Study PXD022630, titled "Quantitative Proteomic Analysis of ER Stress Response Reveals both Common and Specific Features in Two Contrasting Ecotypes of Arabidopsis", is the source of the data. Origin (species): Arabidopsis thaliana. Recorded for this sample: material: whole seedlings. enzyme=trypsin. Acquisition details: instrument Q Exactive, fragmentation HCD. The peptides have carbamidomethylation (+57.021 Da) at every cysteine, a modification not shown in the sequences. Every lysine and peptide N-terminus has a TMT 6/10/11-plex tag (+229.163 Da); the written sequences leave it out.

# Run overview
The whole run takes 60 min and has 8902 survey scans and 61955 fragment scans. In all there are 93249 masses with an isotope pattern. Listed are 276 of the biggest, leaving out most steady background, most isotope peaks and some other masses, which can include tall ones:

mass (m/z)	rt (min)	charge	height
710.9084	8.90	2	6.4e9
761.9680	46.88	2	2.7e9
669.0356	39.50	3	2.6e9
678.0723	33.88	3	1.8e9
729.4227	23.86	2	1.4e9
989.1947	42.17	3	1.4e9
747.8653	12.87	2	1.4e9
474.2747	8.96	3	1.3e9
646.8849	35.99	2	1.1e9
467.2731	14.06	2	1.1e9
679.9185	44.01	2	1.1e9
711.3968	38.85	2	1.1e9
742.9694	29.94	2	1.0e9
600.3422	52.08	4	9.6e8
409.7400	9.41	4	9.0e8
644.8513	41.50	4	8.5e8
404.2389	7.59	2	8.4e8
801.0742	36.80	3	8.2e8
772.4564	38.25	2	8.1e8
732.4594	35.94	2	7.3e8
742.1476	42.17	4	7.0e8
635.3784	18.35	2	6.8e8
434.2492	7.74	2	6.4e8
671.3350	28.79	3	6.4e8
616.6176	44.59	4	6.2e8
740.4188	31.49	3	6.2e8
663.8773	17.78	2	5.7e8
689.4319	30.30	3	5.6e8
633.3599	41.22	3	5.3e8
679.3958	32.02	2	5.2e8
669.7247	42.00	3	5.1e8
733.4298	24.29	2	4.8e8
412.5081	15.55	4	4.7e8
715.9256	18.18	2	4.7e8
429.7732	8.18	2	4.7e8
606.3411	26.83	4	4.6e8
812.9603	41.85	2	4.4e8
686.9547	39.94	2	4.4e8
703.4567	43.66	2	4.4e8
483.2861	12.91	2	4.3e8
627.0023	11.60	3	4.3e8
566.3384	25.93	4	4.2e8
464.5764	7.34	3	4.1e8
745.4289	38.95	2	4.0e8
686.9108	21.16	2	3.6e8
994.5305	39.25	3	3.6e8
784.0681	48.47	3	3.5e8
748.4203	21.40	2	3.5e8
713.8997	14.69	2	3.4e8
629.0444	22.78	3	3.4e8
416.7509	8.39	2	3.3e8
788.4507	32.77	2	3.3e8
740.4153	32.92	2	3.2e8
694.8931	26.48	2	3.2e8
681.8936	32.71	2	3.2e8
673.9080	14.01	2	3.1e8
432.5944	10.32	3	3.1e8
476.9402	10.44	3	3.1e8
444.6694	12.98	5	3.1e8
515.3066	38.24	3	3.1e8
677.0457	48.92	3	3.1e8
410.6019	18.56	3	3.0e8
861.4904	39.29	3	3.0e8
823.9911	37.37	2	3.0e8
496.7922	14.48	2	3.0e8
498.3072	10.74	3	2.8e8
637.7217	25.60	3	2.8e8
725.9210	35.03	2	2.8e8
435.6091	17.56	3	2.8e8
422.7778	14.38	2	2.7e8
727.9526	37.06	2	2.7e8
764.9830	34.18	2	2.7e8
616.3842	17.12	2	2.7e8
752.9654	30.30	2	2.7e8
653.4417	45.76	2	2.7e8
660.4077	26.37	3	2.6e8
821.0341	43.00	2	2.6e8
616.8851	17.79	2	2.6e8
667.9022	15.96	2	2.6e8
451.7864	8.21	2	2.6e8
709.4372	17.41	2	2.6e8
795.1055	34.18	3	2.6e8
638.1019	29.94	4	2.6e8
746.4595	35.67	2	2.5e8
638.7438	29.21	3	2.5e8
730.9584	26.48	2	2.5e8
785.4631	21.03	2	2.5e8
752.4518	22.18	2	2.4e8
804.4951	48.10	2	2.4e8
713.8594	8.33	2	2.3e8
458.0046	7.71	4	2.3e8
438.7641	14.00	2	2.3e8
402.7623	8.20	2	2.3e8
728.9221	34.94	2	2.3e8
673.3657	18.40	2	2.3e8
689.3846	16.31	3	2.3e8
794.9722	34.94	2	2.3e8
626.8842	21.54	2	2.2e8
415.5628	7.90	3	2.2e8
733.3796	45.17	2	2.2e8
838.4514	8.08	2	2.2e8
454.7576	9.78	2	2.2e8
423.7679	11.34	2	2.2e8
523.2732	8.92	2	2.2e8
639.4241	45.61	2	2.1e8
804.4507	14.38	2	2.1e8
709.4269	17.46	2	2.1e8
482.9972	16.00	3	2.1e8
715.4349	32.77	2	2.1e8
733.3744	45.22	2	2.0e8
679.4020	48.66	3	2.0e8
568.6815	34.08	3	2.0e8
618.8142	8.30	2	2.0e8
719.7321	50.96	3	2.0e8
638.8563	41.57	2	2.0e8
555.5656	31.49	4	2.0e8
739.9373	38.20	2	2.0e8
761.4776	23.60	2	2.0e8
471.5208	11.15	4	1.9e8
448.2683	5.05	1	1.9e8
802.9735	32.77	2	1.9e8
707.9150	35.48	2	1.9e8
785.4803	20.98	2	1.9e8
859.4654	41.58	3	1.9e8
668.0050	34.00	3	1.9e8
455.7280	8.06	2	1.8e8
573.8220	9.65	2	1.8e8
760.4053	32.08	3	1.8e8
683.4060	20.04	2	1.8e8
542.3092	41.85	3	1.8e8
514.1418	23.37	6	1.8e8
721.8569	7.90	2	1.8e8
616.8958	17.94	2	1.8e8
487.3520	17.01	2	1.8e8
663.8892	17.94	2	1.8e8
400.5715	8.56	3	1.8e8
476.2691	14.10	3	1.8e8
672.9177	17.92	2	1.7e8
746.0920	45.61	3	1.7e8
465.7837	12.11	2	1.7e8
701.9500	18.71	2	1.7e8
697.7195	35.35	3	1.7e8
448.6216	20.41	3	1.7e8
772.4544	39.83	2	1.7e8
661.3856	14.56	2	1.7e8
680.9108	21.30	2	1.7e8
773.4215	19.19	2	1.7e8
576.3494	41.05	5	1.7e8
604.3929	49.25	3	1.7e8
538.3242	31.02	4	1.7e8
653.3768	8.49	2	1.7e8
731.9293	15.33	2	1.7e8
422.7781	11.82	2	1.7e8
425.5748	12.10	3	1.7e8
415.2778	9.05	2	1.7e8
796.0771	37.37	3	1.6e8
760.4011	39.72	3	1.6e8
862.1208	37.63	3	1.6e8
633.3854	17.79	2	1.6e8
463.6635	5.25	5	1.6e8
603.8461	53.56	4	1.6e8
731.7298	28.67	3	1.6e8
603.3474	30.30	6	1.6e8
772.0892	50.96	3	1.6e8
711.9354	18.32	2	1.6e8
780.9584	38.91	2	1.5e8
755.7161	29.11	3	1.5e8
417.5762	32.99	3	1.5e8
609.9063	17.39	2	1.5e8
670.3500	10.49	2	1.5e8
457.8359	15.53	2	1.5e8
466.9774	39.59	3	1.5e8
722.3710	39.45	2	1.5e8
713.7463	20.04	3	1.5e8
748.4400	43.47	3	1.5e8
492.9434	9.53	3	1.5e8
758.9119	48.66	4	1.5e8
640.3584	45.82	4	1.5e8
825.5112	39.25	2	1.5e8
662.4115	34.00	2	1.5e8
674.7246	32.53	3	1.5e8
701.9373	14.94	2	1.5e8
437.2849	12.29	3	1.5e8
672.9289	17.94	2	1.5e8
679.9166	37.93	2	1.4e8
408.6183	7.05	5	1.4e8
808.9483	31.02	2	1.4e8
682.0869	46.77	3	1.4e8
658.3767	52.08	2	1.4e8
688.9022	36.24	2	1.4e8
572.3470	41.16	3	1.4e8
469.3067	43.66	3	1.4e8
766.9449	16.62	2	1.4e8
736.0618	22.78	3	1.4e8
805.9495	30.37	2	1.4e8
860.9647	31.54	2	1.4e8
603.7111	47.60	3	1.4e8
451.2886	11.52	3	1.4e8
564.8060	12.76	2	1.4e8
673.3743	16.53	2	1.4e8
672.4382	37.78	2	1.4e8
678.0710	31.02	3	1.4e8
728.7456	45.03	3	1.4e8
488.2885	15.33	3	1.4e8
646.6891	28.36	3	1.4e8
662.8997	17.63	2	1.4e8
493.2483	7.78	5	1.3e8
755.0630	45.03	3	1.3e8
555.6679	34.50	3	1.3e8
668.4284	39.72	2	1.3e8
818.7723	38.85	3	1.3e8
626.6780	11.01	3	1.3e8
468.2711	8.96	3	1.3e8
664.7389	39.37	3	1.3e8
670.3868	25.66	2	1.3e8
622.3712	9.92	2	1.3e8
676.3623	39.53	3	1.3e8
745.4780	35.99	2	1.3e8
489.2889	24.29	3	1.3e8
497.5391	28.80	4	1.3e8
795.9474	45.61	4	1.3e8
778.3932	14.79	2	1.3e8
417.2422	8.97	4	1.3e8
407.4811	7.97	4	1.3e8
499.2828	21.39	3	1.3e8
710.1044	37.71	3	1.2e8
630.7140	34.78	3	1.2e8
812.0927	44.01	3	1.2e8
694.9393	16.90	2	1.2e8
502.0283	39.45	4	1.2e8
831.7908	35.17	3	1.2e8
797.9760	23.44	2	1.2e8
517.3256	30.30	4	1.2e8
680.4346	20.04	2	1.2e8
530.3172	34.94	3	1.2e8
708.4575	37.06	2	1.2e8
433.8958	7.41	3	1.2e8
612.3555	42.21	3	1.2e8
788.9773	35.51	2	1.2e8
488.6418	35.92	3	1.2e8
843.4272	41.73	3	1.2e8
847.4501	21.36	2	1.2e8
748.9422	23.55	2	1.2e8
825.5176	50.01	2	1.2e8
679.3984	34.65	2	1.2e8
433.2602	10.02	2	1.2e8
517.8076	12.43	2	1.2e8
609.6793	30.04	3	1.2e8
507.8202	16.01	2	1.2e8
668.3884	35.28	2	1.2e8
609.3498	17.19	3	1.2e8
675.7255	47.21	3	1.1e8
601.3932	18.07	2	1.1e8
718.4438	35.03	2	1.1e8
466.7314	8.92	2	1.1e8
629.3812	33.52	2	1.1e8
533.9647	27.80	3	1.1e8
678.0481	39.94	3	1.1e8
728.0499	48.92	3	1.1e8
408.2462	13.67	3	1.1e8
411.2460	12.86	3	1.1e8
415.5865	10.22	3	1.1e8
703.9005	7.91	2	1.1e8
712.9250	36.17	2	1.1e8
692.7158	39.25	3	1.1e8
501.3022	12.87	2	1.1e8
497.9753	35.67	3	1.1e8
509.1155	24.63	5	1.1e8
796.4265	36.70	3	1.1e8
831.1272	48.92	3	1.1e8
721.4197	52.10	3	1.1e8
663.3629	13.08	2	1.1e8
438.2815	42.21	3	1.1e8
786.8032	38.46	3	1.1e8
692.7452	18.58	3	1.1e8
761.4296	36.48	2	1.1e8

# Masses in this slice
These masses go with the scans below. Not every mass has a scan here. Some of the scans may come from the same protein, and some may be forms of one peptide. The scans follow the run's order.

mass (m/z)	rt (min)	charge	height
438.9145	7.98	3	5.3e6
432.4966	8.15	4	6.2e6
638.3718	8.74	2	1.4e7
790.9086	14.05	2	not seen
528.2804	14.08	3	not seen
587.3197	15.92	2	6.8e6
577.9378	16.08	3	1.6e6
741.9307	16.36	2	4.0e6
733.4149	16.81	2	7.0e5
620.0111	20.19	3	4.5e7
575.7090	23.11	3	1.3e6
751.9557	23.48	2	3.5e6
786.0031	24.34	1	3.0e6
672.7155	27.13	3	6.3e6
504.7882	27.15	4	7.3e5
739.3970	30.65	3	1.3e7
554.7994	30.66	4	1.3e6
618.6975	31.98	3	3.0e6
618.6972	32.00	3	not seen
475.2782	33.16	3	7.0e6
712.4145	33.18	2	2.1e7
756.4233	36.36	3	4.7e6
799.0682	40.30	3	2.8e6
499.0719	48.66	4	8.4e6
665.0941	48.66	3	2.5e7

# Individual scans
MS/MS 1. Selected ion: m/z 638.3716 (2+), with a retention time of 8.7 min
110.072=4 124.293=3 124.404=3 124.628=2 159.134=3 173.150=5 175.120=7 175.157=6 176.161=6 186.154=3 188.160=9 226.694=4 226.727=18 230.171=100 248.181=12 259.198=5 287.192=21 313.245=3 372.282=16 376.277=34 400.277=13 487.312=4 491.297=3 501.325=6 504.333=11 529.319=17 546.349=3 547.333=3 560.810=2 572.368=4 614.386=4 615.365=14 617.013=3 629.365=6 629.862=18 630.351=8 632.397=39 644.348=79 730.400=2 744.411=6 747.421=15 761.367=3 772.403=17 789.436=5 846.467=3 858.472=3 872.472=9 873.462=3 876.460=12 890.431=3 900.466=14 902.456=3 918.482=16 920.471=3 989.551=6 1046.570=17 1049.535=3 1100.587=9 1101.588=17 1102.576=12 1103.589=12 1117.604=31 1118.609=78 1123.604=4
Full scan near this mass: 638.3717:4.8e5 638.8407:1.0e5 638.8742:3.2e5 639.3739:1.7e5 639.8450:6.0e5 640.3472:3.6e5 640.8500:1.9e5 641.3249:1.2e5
Call: GLEDQQK (90%)
Protein: hypothetical protein (AXX17_At1g03340, A0A178WEF3)
Matched peaks: whole tag 230.171, a1 259.198, b1 287.192, a2 372.282, y1 376.277, b2 400.277, y2-NH3 487.312, a3 501.325, y2 504.333, b3 529.319, y3-H2O 614.386, y3-NH3 615.365, precursor-H2O^2 629.365, precursor-NH3^2 629.862, y3 632.397, b4 644.348, y4-NH3 730.400, a5 744.411, y4 747.421, b5 772.403, a6 872.472, a6 M+1 873.462, y5 876.460, b6 900.466, y6 989.551

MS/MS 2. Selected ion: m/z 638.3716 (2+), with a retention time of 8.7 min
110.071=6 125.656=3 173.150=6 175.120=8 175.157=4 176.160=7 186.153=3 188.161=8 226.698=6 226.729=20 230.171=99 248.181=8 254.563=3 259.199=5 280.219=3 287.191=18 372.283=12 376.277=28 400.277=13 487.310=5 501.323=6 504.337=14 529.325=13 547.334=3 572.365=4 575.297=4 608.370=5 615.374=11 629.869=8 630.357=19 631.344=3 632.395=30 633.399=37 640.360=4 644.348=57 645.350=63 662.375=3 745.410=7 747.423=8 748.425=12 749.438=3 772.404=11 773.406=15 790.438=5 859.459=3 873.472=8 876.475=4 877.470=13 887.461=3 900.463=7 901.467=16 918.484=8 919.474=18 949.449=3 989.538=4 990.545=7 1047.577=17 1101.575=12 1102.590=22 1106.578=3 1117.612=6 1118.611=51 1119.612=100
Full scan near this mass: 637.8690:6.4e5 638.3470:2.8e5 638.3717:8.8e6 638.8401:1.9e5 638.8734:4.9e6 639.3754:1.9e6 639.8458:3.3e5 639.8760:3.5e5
Same precursor as scan 1 and at about the same time. Shared peaks include scan 1's b5, b6, y1, y2, y3, y4, y5 and y6.
Call: GLEDQQK (90%)
Protein: hypothetical protein (AXX17_At1g03340, A0A178WEF3)
Matched peaks: whole tag 230.171, a1 259.199, b1 287.191, a2 372.283, y1 376.277, b2 400.277, y2-NH3 487.310, a3 501.323, y2 504.337, b3 529.325, y3-NH3 615.374, y3 632.395, b4 644.348, y4 747.423, b5 772.404, y5 876.475, b6 900.463, y6 989.538

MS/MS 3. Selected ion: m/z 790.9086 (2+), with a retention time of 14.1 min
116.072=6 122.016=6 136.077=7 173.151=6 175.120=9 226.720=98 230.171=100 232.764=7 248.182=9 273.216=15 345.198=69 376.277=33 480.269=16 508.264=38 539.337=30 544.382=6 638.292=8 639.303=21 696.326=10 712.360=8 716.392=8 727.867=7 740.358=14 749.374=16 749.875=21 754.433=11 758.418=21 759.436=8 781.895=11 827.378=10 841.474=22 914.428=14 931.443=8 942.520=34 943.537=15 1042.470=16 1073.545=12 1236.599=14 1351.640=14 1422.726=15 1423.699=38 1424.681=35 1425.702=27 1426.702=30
Call: DYMTSSQYK (99%)
Protein: hypothetical protein (AXX17_At1g03340, A0A178WEF3)
Matched peaks: Imm-Y 136.077, whole tag 230.171, b1 345.198, y1 376.277, a2 480.269, b2 508.264, y2 539.337, b3 639.303, a4 712.360, b4 740.358, y4 754.433, precursor-H2O^2 781.895, b5 827.378, y5 841.474, b6 914.428, y6 942.520, y6 M+1 943.537, b7 1042.470, y7 1073.545, y8 1236.599

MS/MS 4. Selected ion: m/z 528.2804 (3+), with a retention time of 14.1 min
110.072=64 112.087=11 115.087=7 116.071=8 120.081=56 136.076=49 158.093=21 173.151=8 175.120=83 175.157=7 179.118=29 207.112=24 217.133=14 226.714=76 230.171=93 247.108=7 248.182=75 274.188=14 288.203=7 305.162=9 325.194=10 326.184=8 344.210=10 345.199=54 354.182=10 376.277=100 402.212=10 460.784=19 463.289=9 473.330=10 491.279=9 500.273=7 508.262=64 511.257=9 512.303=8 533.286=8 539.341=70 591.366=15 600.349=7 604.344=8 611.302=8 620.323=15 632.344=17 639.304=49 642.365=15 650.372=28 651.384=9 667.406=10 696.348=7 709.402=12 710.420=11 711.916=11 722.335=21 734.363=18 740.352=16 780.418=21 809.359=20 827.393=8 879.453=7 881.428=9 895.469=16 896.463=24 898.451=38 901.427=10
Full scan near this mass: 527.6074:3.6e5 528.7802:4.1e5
Call: DYMTSSQYK isolated at M+2 (99%)
Protein: hypothetical protein (AXX17_At1g03340, A0A178WEF3)
Matched peaks: Imm-Y 136.076, whole tag 230.171, b1 345.199, y1 376.277, b2 508.262, y2 539.341, a3 611.302, b3 639.304, y3-NH3 650.372, y3-NH3 M+1 651.384, y3 667.406, b4-H2O 722.335, b4 740.352, b5 827.393

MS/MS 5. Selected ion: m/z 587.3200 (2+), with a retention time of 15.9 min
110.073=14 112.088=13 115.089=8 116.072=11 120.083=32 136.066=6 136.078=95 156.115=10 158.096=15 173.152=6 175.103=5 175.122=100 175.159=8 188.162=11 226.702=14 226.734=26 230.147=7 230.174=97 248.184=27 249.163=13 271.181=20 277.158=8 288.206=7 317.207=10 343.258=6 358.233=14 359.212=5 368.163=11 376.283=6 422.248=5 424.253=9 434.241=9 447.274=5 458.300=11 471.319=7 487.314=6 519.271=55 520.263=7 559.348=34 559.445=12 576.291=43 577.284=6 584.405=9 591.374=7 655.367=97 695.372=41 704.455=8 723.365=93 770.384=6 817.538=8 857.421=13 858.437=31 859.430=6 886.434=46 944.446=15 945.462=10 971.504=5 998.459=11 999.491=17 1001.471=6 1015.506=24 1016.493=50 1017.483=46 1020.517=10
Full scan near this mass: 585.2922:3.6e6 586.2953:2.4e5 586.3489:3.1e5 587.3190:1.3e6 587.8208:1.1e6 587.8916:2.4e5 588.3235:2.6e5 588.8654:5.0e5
Call: SSDGFYIR (99%)
Protein: Glucose-1-phosphate adenylyltransferase large subunit 1, chloroplastic (ADG2, P55229)
Matched peaks: Imm-R-NH3 112.088, Imm-F 120.083, Imm-Y 136.078, y1-NH3 158.096, y1 175.122, whole tag 230.174, internal YI-CO 249.163, y2-NH3 271.181, internal YI 277.158, y2 288.206, b1 317.207, internal GFY 368.163, y3-NH3 434.241, b3 519.271, b4 576.291, y5 655.367, a5 695.372, b5 723.365, y6 770.384, y7 857.421, a6 858.437, a6 M+1 859.430, b6 886.434, b7 999.491

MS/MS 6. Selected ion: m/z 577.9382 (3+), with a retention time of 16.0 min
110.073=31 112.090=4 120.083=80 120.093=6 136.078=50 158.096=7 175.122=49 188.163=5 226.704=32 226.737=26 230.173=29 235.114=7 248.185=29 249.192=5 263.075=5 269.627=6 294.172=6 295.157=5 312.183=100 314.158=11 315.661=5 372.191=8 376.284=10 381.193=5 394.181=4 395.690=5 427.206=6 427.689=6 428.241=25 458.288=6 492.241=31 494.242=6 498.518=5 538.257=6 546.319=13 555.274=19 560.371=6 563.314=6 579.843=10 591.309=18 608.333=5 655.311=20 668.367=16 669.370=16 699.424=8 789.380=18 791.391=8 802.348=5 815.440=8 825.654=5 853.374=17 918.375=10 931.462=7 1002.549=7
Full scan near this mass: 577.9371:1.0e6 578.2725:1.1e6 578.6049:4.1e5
Call: M[Oxidation]DYM[Oxidation]DFIQDHR (99%)
Protein: Glucose-1-phosphate adenylyltransferase large subunit 1, chloroplastic (ADG2, P55229)
Matched peaks: Imm-H 110.073, Imm-R-NH3 112.090, Imm-F 120.083, Imm-Y 136.078, y1-NH3 158.096, y1 175.122, whole tag 230.173, internal M[Oxidation]D 263.075, y4-NH3^2 269.627, y2-H2O 294.172, y2-NH3 295.157, y2 312.183, y3 427.206, b2-CH4SO 428.241, b2 492.241, internal IQDH 494.242, y4 555.274, b3-CH4SO 591.309, b3 655.311, y5 668.367, b4 802.348, y6 815.440, b5-CH4SO 853.374

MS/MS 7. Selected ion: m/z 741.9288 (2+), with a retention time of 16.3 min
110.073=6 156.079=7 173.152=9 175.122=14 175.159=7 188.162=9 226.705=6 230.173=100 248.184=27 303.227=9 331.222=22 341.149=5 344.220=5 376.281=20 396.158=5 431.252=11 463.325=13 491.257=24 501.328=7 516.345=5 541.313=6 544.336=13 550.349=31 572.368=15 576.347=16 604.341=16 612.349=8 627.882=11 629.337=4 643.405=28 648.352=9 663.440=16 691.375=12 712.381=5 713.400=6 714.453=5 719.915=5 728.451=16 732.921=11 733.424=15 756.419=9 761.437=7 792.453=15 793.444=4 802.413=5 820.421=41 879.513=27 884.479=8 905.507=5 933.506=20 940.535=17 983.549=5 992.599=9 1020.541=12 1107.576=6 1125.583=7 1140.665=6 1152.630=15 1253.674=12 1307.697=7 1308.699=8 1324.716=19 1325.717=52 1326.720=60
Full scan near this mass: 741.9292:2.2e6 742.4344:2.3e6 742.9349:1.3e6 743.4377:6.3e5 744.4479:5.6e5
Call: TCISEISSK (99%)
Protein: DNA-directed RNA polymerases II and IV subunit 5A (NRPB5A, O81098)
Matched peaks: whole tag 230.173, a1 303.227, b1 331.222, y1 376.281, y6-H2O^2 431.252, b2 491.257, y3 550.349, a3 576.347, b3 604.341, y4 663.440, b4 691.375, precursor-H2O^2 732.921, precursor-H2O^2 M+1 733.424, b5-H2O 802.413, b5 820.421, y6 879.513, a6 905.507, b6 933.506, y7 992.599, b7 1020.541, b8 1107.576, y8 1152.630

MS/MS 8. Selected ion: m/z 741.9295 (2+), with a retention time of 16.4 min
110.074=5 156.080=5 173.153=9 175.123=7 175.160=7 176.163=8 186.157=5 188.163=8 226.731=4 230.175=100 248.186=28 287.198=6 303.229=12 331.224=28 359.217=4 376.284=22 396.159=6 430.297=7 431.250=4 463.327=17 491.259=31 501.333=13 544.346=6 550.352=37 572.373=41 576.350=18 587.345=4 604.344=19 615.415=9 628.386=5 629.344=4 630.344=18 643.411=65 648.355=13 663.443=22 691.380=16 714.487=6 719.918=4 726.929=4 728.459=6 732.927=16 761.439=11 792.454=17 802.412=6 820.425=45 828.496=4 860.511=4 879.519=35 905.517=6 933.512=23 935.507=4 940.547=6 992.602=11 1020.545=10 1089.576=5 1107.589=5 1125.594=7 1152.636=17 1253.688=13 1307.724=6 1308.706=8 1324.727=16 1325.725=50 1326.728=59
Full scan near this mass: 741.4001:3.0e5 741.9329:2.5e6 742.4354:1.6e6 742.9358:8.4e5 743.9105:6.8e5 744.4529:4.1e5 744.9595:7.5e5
The same precursor as scan 7 and at about the same time. Shared peaks include that scan's b7, b8, y1, y3, y4, y6, y7 and y8.
Call: TCISEISSK (99%)
Protein: DNA-directed RNA polymerases II and IV subunit 5A (NRPB5A, O81098)
Matched peaks: whole tag 230.175, a1 303.229, b1 331.224, y1 376.284, b2 491.259, y3 550.352, a3 576.350, b3 604.344, y4 663.443, b4 691.380, precursor-H2O^2 732.927, b5-H2O 802.412, b5 820.425, y6 879.519, a6 905.517, b6 933.512, y7 992.602, b7 1020.545, b8-H2O 1089.576, b8 1107.589, y8 1152.636

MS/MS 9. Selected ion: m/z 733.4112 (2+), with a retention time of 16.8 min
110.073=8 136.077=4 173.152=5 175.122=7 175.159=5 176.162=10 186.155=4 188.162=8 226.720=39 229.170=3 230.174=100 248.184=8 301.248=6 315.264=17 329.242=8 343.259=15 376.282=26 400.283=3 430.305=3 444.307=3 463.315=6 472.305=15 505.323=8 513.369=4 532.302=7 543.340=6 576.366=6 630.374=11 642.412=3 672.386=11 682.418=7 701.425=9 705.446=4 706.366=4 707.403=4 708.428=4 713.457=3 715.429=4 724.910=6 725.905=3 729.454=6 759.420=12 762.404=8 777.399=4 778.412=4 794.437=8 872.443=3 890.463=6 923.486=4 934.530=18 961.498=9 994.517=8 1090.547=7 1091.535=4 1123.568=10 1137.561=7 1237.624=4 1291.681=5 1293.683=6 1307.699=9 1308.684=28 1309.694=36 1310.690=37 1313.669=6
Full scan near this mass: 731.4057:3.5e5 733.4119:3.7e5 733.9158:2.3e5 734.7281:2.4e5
Call: IEAESMAEK (99%)
Protein: SLH domain-containing protein (AN1_LOCUS23128, A0A654G3J9)
Matched peaks: whole tag 230.174, a1 315.264, b1 343.259, y1 376.282, a2 444.307, b2 472.305, y2 505.323, b3 543.340, y3 576.366, b4 672.386, y4 707.403, b5 759.420, y5 794.437, b6-H2O 872.443, b6 890.463, y6 923.486, b7 961.498, y7 994.517, b8 1090.547, b8 M+1 1091.535, y8 1123.568

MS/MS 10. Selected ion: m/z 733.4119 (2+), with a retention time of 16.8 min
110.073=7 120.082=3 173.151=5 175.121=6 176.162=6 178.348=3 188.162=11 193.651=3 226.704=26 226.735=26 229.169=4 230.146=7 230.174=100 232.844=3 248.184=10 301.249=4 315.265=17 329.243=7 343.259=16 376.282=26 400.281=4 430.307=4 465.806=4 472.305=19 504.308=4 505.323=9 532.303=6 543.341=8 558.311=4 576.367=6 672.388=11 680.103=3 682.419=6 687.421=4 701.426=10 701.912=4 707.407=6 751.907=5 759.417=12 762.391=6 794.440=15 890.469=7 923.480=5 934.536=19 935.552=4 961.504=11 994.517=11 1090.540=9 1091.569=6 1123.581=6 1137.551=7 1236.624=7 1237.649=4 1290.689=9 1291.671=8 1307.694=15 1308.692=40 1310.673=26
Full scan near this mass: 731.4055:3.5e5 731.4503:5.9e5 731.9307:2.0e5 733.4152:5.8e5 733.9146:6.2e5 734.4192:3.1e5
Same precursor as scan 9 and at about the same time. The peaks in common include scan 9's y1, y2, y3, y4, y5, y6, y7 and y8.
Call: IEAESMAEK (99%)
Protein: SLH domain-containing protein (AN1_LOCUS23128, A0A654G3J9)
Matched peaks: whole tag 230.174, a1 315.265, b1 343.259, y1 376.282, b2 472.305, y2 505.323, b3 543.341, y3 576.367, b4 672.388, y4 707.407, b5 759.417, y5 794.440, b6 890.469, y6 923.480, b7 961.504, y7 994.517, b8 1090.540, y8 1123.581

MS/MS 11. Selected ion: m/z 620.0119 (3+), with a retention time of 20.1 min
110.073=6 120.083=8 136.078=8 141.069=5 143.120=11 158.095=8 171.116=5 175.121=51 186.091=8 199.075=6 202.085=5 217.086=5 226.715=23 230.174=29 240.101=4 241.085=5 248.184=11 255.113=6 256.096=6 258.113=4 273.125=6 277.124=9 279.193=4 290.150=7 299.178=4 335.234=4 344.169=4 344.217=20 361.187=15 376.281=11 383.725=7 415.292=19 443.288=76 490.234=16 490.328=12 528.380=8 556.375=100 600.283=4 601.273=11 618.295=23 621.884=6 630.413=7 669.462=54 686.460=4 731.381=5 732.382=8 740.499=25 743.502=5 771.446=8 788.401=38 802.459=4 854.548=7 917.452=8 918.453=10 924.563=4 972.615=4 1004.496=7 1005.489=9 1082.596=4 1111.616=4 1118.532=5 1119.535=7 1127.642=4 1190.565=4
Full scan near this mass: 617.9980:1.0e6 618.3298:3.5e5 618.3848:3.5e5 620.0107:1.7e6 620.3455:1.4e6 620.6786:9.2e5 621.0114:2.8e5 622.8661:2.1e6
Call: NVIIANSEGIQEADR (99%)
Protein: Glucose-1-phosphate adenylyltransferase large subunit 1, chloroplastic (ADG2, P55229)
Matched peaks: internal GI-CO 143.120, y1-NH3 158.095, internal GI 171.116, y1 175.121, internal AN 186.091, internal SE-H2O 199.075, internal NS 202.085, internal SE 217.086, whole tag 230.174, internal QE-H2O 240.101, internal QE 258.113, y2-NH3 273.125, y2 290.150, internal IAN 299.178, b1 344.217, y3 361.187, a2 415.292, b2 443.288, y4 490.234, a3 528.380, b3 556.375, y5-H2O 600.283, y5-NH3 601.273, y5 618.295, b4 669.462, y6 731.381, b5 740.499, y7 788.401, b6 854.548, y8 917.452, b7-NH3 924.563, y9 1004.496, y10 1118.532, b9 1127.642

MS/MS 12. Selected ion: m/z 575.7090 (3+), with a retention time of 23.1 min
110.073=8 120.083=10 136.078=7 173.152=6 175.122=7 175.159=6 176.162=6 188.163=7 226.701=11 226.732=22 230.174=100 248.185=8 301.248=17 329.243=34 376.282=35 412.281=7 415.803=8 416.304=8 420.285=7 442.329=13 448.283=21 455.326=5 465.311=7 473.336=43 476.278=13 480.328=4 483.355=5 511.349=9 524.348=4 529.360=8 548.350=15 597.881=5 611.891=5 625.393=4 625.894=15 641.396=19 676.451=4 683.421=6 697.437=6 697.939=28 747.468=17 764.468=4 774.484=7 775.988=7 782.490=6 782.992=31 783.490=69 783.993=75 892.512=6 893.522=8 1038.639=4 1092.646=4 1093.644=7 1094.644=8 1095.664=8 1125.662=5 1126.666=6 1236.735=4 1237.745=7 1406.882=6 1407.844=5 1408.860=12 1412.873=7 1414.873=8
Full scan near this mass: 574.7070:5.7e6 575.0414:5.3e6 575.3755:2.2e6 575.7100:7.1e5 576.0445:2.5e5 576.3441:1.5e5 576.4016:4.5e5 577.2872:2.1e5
Call: VISFSEKPK isolated at M+3 (99%)
Protein: Glucose-1-phosphate adenylyltransferase large subunit 1, chloroplastic (ADG2, P55229)
Matched peaks: Imm-F 120.083, whole tag 230.174, a1 301.248, b1 329.243, y1 376.282, y3^2 415.803, y3^2 M+1 416.304, b2 442.329, y2-H2O 455.326, y2 473.336, y4^2 480.328, b3-H2O 511.349, b3 529.360, b7^2 625.393, b7^2 M+1 625.894, y8^2 697.437, y8^2 M+1 697.939, b6 892.512, b6 M+1 893.522

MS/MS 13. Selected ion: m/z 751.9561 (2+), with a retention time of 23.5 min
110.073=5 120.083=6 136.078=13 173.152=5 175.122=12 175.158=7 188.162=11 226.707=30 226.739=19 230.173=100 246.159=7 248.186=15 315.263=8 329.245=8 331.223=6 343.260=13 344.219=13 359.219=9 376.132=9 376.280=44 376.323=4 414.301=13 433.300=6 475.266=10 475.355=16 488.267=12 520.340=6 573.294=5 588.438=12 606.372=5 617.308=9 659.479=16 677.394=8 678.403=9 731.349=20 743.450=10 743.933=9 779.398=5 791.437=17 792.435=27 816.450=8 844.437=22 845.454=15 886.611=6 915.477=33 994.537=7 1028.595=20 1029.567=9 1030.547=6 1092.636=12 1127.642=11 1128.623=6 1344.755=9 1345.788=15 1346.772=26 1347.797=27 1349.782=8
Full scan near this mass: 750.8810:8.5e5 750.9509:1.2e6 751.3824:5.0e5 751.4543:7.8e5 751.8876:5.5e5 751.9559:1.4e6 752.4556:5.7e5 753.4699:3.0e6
Call: EEENLALVK (99%)
Protein: SLH domain-containing protein (AN1_LOCUS23128, A0A654G3J9)
Matched peaks: whole tag 230.173, a1 331.223, b1 359.219, y1 376.280, y2 475.355, b2 488.267, y3 588.438, b3 617.308, y4 659.479, b4 731.349, precursor-NH3^2 743.450, a5 816.450, b5 844.437, b5 M+1 845.454, y6 886.611, b6 915.477, b8 1127.642

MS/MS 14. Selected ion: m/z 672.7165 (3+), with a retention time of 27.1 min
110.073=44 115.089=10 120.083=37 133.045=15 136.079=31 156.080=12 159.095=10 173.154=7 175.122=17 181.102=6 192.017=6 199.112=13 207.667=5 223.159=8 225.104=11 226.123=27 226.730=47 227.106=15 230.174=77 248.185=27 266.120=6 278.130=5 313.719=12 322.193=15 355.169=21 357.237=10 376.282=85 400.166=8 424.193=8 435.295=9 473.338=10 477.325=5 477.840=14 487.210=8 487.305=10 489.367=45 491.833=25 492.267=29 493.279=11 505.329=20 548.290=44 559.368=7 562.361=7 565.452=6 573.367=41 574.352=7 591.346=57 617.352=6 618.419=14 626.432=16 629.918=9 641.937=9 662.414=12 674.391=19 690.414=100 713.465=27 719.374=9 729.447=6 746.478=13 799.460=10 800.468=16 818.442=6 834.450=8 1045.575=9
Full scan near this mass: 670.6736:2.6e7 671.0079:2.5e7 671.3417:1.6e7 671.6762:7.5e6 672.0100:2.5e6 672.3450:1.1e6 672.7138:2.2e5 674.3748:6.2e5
Call: FDVVPQECVSHIK (99%)
Protein: hypothetical protein (AXX17_At1g03340, A0A178WEF3)
Matched peaks: Imm-H 110.073, Imm-F 120.083, Imm-C(cam) 133.045, whole tag 230.174, y3^2 313.719, internal PQE 355.169, y4^2 357.237, y1 376.282, y2 489.367, b3 591.346, y3 626.432, a4 662.414, b4 690.414, y4 713.465

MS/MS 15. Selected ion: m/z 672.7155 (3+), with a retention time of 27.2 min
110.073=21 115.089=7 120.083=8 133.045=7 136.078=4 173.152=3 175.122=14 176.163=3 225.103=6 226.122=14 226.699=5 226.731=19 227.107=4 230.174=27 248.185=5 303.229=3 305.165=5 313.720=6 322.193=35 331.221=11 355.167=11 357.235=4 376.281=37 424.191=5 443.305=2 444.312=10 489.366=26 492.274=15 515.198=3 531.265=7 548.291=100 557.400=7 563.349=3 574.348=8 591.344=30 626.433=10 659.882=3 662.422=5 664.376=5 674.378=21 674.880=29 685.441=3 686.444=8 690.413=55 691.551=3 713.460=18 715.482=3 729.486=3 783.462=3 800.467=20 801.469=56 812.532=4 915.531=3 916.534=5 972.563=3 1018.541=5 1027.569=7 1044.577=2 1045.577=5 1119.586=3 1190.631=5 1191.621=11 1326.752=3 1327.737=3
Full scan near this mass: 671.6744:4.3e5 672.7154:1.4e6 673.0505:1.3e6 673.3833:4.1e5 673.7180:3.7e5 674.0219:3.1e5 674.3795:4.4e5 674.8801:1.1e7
Same precursor as scan 14 and at about the same time. The peaks in common include that scan's b3, b4, y1, y2, y3, y3^2, y4 and y4^2.
Call: FDVVPQECVSHIK (99%)
Protein: hypothetical protein (AXX17_At1g03340, A0A178WEF3)
Matched peaks: Imm-H 110.073, Imm-F 120.083, Imm-C(cam) 133.045, whole tag 230.174, y3^2 313.720, internal PQE 355.167, y4^2 357.235, y1 376.281, y2 489.366, b2 492.274, internal PQEC 515.198, a3 563.349, b3 591.344, y3 626.433, a4 662.422, b4 690.413, y4 713.460, y5 812.532, b6 915.531, y6 972.563, b7 1044.577

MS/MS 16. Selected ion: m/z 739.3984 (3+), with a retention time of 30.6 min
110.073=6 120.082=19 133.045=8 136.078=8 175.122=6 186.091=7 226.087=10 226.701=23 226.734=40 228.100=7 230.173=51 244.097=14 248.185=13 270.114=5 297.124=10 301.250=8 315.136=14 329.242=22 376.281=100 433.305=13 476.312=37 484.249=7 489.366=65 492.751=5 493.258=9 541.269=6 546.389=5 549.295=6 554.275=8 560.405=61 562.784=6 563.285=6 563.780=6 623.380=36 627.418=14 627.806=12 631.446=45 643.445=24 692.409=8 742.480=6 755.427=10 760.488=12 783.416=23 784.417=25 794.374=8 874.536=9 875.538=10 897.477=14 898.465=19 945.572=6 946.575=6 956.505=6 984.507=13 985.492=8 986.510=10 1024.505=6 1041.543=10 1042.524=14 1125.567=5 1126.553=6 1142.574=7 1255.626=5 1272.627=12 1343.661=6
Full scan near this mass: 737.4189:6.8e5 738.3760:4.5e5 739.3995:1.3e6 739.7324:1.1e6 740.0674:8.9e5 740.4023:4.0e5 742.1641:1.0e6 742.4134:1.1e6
Call: VFFCNSGTEANEAAIK (99%)
Protein: Acetylornithine aminotransferase, chloroplastic/mitochondrial (WIN1, Q9M8M7)
Matched peaks: Imm-F 120.082, Imm-C(cam) 133.045, internal AN 186.091, internal NE-H2O 226.087, whole tag 230.173, internal NE 244.097, internal EAN-H2O 297.124, a1 301.250, internal EAN 315.136, b1 329.242, y1 376.281, b2 476.312, y2 489.366, y3 560.405, b3 623.380, y4 631.446, y5-H2O 742.480, a4 755.427, y5 760.488, b4 783.416, y6 874.536, y6 M+1 875.538, b5 897.477, y7 945.572, y7 M+1 946.575, a6 956.505, b6 984.507, b7-NH3 1024.505, b7 1041.543, b8-NH3 1125.567, b8-NH3 M+1 1126.553, b8 1142.574

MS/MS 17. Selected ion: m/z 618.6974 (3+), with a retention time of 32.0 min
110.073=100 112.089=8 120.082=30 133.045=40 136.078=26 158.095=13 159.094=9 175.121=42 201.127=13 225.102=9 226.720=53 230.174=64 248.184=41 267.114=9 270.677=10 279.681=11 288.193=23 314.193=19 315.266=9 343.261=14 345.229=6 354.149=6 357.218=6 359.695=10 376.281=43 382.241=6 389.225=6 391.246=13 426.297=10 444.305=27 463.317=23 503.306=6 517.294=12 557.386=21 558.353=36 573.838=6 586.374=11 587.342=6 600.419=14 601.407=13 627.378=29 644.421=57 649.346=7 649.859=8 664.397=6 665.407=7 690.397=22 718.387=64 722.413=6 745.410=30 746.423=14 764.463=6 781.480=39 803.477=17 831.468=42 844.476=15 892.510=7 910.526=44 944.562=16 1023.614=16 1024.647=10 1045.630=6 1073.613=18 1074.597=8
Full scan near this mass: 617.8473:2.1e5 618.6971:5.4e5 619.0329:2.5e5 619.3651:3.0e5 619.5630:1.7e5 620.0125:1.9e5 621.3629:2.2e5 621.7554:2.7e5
Call: LTNCLIEHSIVGIR (99%)
Protein: Glucose-1-phosphate adenylyltransferase large subunit 1, chloroplastic (ADG2, P55229)
Matched peaks: Imm-H 110.073, Imm-R-NH3 112.089, Imm-C(cam) 133.045, y1-NH3 158.095, y1 175.121, internal SI 201.127, internal HS 225.102, whole tag 230.174, internal EH 267.114, y6-NH3^2 314.193, a1 315.266, b1 343.261, y3 345.229, internal EHS 354.149, internal SIVG 357.218, y7-H2O^2 382.241, y7^2 391.246, b2-H2O 426.297, b2 444.305, y9-H2O^2 503.306, y5 557.386, b3 558.353, y6 644.421, b9^2 649.346, b9^2 M+1 649.859, a4 690.397, b4 718.387, b11-H2O^2 746.423, y7-NH3 764.463, y7 781.480, a5 803.477, b5 831.468, y8-H2O 892.510, y8 910.526, b6 944.562, y9 1023.614, b7 1073.613

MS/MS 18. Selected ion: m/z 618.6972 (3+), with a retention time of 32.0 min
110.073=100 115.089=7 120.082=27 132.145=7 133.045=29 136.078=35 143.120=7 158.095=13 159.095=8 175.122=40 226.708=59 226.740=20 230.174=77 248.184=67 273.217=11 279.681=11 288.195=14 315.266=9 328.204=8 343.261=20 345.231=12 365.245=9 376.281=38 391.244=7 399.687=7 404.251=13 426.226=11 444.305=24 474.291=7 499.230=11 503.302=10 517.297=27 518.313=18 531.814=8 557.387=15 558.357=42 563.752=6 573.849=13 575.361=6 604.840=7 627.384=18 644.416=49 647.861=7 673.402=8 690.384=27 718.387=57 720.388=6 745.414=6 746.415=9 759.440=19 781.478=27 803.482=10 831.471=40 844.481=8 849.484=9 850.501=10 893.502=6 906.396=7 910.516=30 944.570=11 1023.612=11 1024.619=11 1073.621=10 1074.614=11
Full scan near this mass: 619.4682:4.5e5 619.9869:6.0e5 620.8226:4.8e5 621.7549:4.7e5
The same precursor as scan 17 and at about the same time. Shared peaks include scan 17's y1, y3, y5, y6, y7, y7^2, y8 and y9.
Call: LTNCLIEHSIVGIR (99%)
Protein: Glucose-1-phosphate adenylyltransferase large subunit 1, chloroplastic (ADG2, P55229)
Matched peaks: Imm-H 110.073, Imm-C(cam) 133.045, y1-NH3 158.095, y1 175.122, whole tag 230.174, a1 315.266, y3-NH3 328.204, b1 343.261, y3 345.231, y7^2 391.244, b2 444.305, y9-H2O^2 503.302, y5 557.387, b3 558.357, y6-NH3 627.384, y6 644.416, a4 690.384, b4 718.387, b11-H2O^2 746.415, y7 781.478, a5 803.482, b5 831.471, y8-NH3 893.502, y8 910.516, b6 944.570, y9 1023.612, y9 M+1 1024.619, b7 1073.621, b7 M+1 1074.614

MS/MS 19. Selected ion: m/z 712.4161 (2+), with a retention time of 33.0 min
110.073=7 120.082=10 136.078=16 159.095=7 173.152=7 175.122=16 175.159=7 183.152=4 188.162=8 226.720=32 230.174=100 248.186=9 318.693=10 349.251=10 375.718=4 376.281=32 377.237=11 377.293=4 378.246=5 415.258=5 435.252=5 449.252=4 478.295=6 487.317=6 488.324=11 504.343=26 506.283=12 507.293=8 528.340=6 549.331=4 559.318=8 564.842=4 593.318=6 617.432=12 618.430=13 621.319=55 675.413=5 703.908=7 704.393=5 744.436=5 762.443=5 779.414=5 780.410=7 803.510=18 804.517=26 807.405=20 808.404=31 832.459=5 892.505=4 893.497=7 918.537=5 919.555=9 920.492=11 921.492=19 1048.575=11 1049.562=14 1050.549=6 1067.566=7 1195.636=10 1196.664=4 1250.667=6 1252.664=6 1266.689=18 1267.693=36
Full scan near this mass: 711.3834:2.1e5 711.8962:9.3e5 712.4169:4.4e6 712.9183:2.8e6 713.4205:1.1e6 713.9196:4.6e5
Call: FEDWIQK (99%)
Protein: hypothetical protein (AXX17_At1g03340, A0A178WEF3)
Matched peaks: Imm-F 120.082, Imm-W 159.095, whole tag 230.174, a1 349.251, y1 376.281, b1 377.237, b1 M+1 378.246, a2 478.295, y2-NH3 487.317, y2 504.343, b2 506.283, b2 M+1 507.293, a3 593.318, y3 617.432, b3 621.319, precursor-NH3^2 703.908, a4 779.414, y4 803.510, b4 807.405, y5 918.537, b5 920.492

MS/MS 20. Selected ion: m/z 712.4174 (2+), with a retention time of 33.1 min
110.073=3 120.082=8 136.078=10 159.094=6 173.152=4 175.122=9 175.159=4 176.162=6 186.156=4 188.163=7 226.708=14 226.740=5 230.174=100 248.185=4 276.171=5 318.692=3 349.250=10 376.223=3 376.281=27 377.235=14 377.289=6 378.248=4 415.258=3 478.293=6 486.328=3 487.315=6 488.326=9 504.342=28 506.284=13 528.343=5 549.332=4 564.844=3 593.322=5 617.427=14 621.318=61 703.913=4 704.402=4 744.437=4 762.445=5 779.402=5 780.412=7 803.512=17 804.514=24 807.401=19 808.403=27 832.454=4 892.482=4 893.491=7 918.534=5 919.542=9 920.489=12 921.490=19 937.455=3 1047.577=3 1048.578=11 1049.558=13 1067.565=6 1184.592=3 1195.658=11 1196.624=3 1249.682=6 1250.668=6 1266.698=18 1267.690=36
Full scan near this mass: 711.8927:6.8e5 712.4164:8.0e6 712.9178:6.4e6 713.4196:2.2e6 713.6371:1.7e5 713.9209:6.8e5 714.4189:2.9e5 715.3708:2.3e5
The same precursor as scan 19 and at about the same time. Shared peaks include scan 19's b3, b4, b5, y1, y2, y3, y4 and y5.
Call: FEDWIQK (99%)
Protein: hypothetical protein (AXX17_At1g03340, A0A178WEF3)
Matched peaks: Imm-F 120.082, Imm-W 159.094, whole tag 230.174, a1 349.250, y1 376.281, y1 M+1 377.289, a2 478.293, y2-H2O 486.328, y2-NH3 487.315, y2 504.342, b2 506.284, a3 593.322, y3 617.427, b3 621.318, precursor-NH3^2 703.913, a4 779.402, y4 803.512, b4 807.401, a5 892.482, y5 918.534, b5 920.489, y6 1047.577

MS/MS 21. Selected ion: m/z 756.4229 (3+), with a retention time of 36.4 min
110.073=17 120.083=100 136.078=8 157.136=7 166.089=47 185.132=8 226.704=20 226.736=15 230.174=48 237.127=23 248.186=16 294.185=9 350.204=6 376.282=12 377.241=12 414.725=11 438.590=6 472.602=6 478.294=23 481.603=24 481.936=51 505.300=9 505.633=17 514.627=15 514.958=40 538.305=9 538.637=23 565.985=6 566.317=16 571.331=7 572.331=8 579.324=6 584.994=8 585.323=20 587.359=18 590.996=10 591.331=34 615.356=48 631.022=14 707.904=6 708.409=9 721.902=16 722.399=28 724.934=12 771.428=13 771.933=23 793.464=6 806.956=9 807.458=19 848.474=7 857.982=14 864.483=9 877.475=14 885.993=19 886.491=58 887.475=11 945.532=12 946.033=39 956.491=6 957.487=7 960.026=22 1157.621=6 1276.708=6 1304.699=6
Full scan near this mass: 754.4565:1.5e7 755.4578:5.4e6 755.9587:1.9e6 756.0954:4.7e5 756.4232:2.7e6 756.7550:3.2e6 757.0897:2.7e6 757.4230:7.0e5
Call: FTHPEDKEVATGFIAF (99%)
Protein: Acetylornithine aminotransferase, chloroplastic/mitochondrial (WIN1, Q9M8M7)
Matched peaks: Imm-H 110.073, Imm-F 120.083, y1 166.089, whole tag 230.174, y2 237.127, b1 377.241, b2 478.294, a3 587.359, b3 615.356, b8^2 721.902, b8^2 M+1 722.399, b9^2 771.428, b9^2 M+1 771.933, b10^2 806.956, y8-H2O 807.458, b11-H2O^2 848.474, b12-NH3^2 877.475, b12^2 885.993, y14-H2O^2 886.491, b6 956.491, b6 M+1 957.487

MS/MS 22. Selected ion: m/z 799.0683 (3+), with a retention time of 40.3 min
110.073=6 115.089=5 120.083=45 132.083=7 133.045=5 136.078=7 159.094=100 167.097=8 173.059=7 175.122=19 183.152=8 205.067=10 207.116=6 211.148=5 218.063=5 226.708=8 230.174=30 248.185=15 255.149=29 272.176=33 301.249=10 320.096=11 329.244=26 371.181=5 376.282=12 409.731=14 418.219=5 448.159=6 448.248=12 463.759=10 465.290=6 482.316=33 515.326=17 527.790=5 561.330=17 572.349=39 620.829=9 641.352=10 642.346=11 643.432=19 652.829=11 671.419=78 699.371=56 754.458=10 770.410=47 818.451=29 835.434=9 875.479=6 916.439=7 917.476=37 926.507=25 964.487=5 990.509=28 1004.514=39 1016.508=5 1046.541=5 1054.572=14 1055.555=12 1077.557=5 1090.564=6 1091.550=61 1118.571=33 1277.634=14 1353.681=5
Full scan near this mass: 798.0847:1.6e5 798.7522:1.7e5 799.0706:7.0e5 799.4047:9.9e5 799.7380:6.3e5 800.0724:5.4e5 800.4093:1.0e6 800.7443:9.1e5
Call: VWGVM[Oxidation]GDQWSSFAGCPLPR (99%)
Protein: hypothetical protein (AXX17_At1g03340, A0A178WEF3)
Matched peaks: Imm-F 120.083, Imm-C(cam) 133.045, Imm-W 159.094, internal GD 173.059, y1 175.122, internal PL-CO 183.152, internal M[Oxidation]G 205.067, internal PL 211.148, internal GC 218.063, whole tag 230.174, y2-NH3 255.149, y2 272.176, a1 301.249, internal M[Oxidation]GD 320.096, b1 329.244, internal CPL 371.181, internal M[Oxidation]GDQ 448.159, y4-NH3 465.290, y4 482.316, b2 515.326, b3 572.349, y5 642.346, a4 643.432, b4 671.419, y6 699.371, b5-CH4SO 754.458, y7 770.410, b5 818.451, b6 875.479, y8 917.476, b7-CH4SO 926.507, b7 990.509, y9 1004.514, b8-CH4SO 1054.572, a8 1090.564, y10 1091.550, b8 1118.571, y11 1277.634

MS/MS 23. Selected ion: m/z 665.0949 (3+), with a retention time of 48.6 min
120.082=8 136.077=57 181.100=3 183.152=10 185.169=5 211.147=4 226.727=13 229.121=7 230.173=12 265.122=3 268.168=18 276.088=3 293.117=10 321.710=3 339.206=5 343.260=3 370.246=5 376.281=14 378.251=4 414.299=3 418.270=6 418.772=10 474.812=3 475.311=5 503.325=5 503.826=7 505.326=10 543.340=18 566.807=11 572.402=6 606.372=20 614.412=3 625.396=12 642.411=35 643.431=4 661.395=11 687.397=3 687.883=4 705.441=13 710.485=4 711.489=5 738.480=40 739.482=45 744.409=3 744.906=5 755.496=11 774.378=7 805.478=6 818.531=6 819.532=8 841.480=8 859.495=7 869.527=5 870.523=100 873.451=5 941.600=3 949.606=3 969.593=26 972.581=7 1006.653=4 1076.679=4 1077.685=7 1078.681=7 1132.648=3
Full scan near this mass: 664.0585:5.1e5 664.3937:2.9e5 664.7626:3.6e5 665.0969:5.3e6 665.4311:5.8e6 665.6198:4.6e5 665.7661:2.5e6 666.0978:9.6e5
Call: PLAGGLPIGAVLVTEK (99%)
Protein: Acetylornithine aminotransferase, chloroplastic/mitochondrial (WIN1, Q9M8M7)
Matched peaks: whole tag 230.173, y1 376.281, y2 505.326, y3 606.372, b5 625.396, y4 705.441, a6 710.485, b6 738.480, y5 818.531, b10 1076.679

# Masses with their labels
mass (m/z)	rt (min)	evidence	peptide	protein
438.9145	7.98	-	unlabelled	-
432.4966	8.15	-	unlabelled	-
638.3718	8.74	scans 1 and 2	GLEDQQK	hypothetical protein (A0A178WEF3)
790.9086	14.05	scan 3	DYMTSSQYK	hypothetical protein (A0A178WEF3)
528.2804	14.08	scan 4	DYMTSSQYK isolated at M+2	hypothetical protein (A0A178WEF3)
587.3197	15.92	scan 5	SSDGFYIR	ADG2
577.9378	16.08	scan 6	M[Oxidation]DYM[Oxidation]DFIQDHR	ADG2
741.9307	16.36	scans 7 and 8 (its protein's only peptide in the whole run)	TCISEISSK	NRPB5A (rests on one peptide)
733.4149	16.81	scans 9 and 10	IEAESMAEK	SLH domain-containing protein (A0A654G3J9)
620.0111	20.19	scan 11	NVIIANSEGIQEADR	ADG2
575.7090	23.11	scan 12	VISFSEKPK isolated at M+3	ADG2
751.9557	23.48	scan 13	EEENLALVK	SLH domain-containing protein (A0A654G3J9)
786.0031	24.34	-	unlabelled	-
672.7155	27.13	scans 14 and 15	FDVVPQECVSHIK	hypothetical protein (A0A178WEF3)
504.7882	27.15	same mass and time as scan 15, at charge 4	FDVVPQECVSHIK	hypothetical protein (A0A178WEF3)
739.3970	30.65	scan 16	VFFCNSGTEANEAAIK	WIN1
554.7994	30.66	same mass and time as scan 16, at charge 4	VFFCNSGTEANEAAIK	WIN1
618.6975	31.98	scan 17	LTNCLIEHSIVGIR	ADG2
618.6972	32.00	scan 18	LTNCLIEHSIVGIR	ADG2
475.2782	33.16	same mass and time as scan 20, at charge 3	FEDWIQK	hypothetical protein (A0A178WEF3)
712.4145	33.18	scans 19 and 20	FEDWIQK	hypothetical protein (A0A178WEF3)
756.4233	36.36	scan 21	FTHPEDKEVATGFIAF	WIN1
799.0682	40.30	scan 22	VWGVM[Oxidation]GDQWSSFAGCPLPR	hypothetical protein (A0A178WEF3)
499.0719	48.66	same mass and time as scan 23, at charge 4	PLAGGLPIGAVLVTEK	WIN1
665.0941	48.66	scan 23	PLAGGLPIGAVLVTEK	WIN1

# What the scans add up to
- Scans 1, 2, 3, 4, 14, 15, 19, 20 and 22: 5 peptides of hypothetical protein (AXX17_At1g03340, A0A178WEF3). These scans cover residues 70-91, 152-158, 214-220 and 240-258 of its 271 residues.
- Scans 5, 6, 11, 12, 17 and 18: 5 peptides of Glucose-1-phosphate adenylyltransferase large subunit 1, chloroplastic (ADG2, P55229). These scans cover residues 223-233, 265-273, 410-423 and 482-504 of its 522 residues.
- Scans 9, 10 and 13: 2 peptides of SLH domain-containing protein (AN1_LOCUS23128, A0A654G3J9). These scans cover residues 643-651 and 704-712 of its 946 residues.
- Scans 16, 21 and 23: 3 peptides of Acetylornithine aminotransferase, chloroplastic/mitochondrial (WIN1, Q9M8M7). These scans cover residues 154-169, 177-192 and 312-327 of its 457 residues.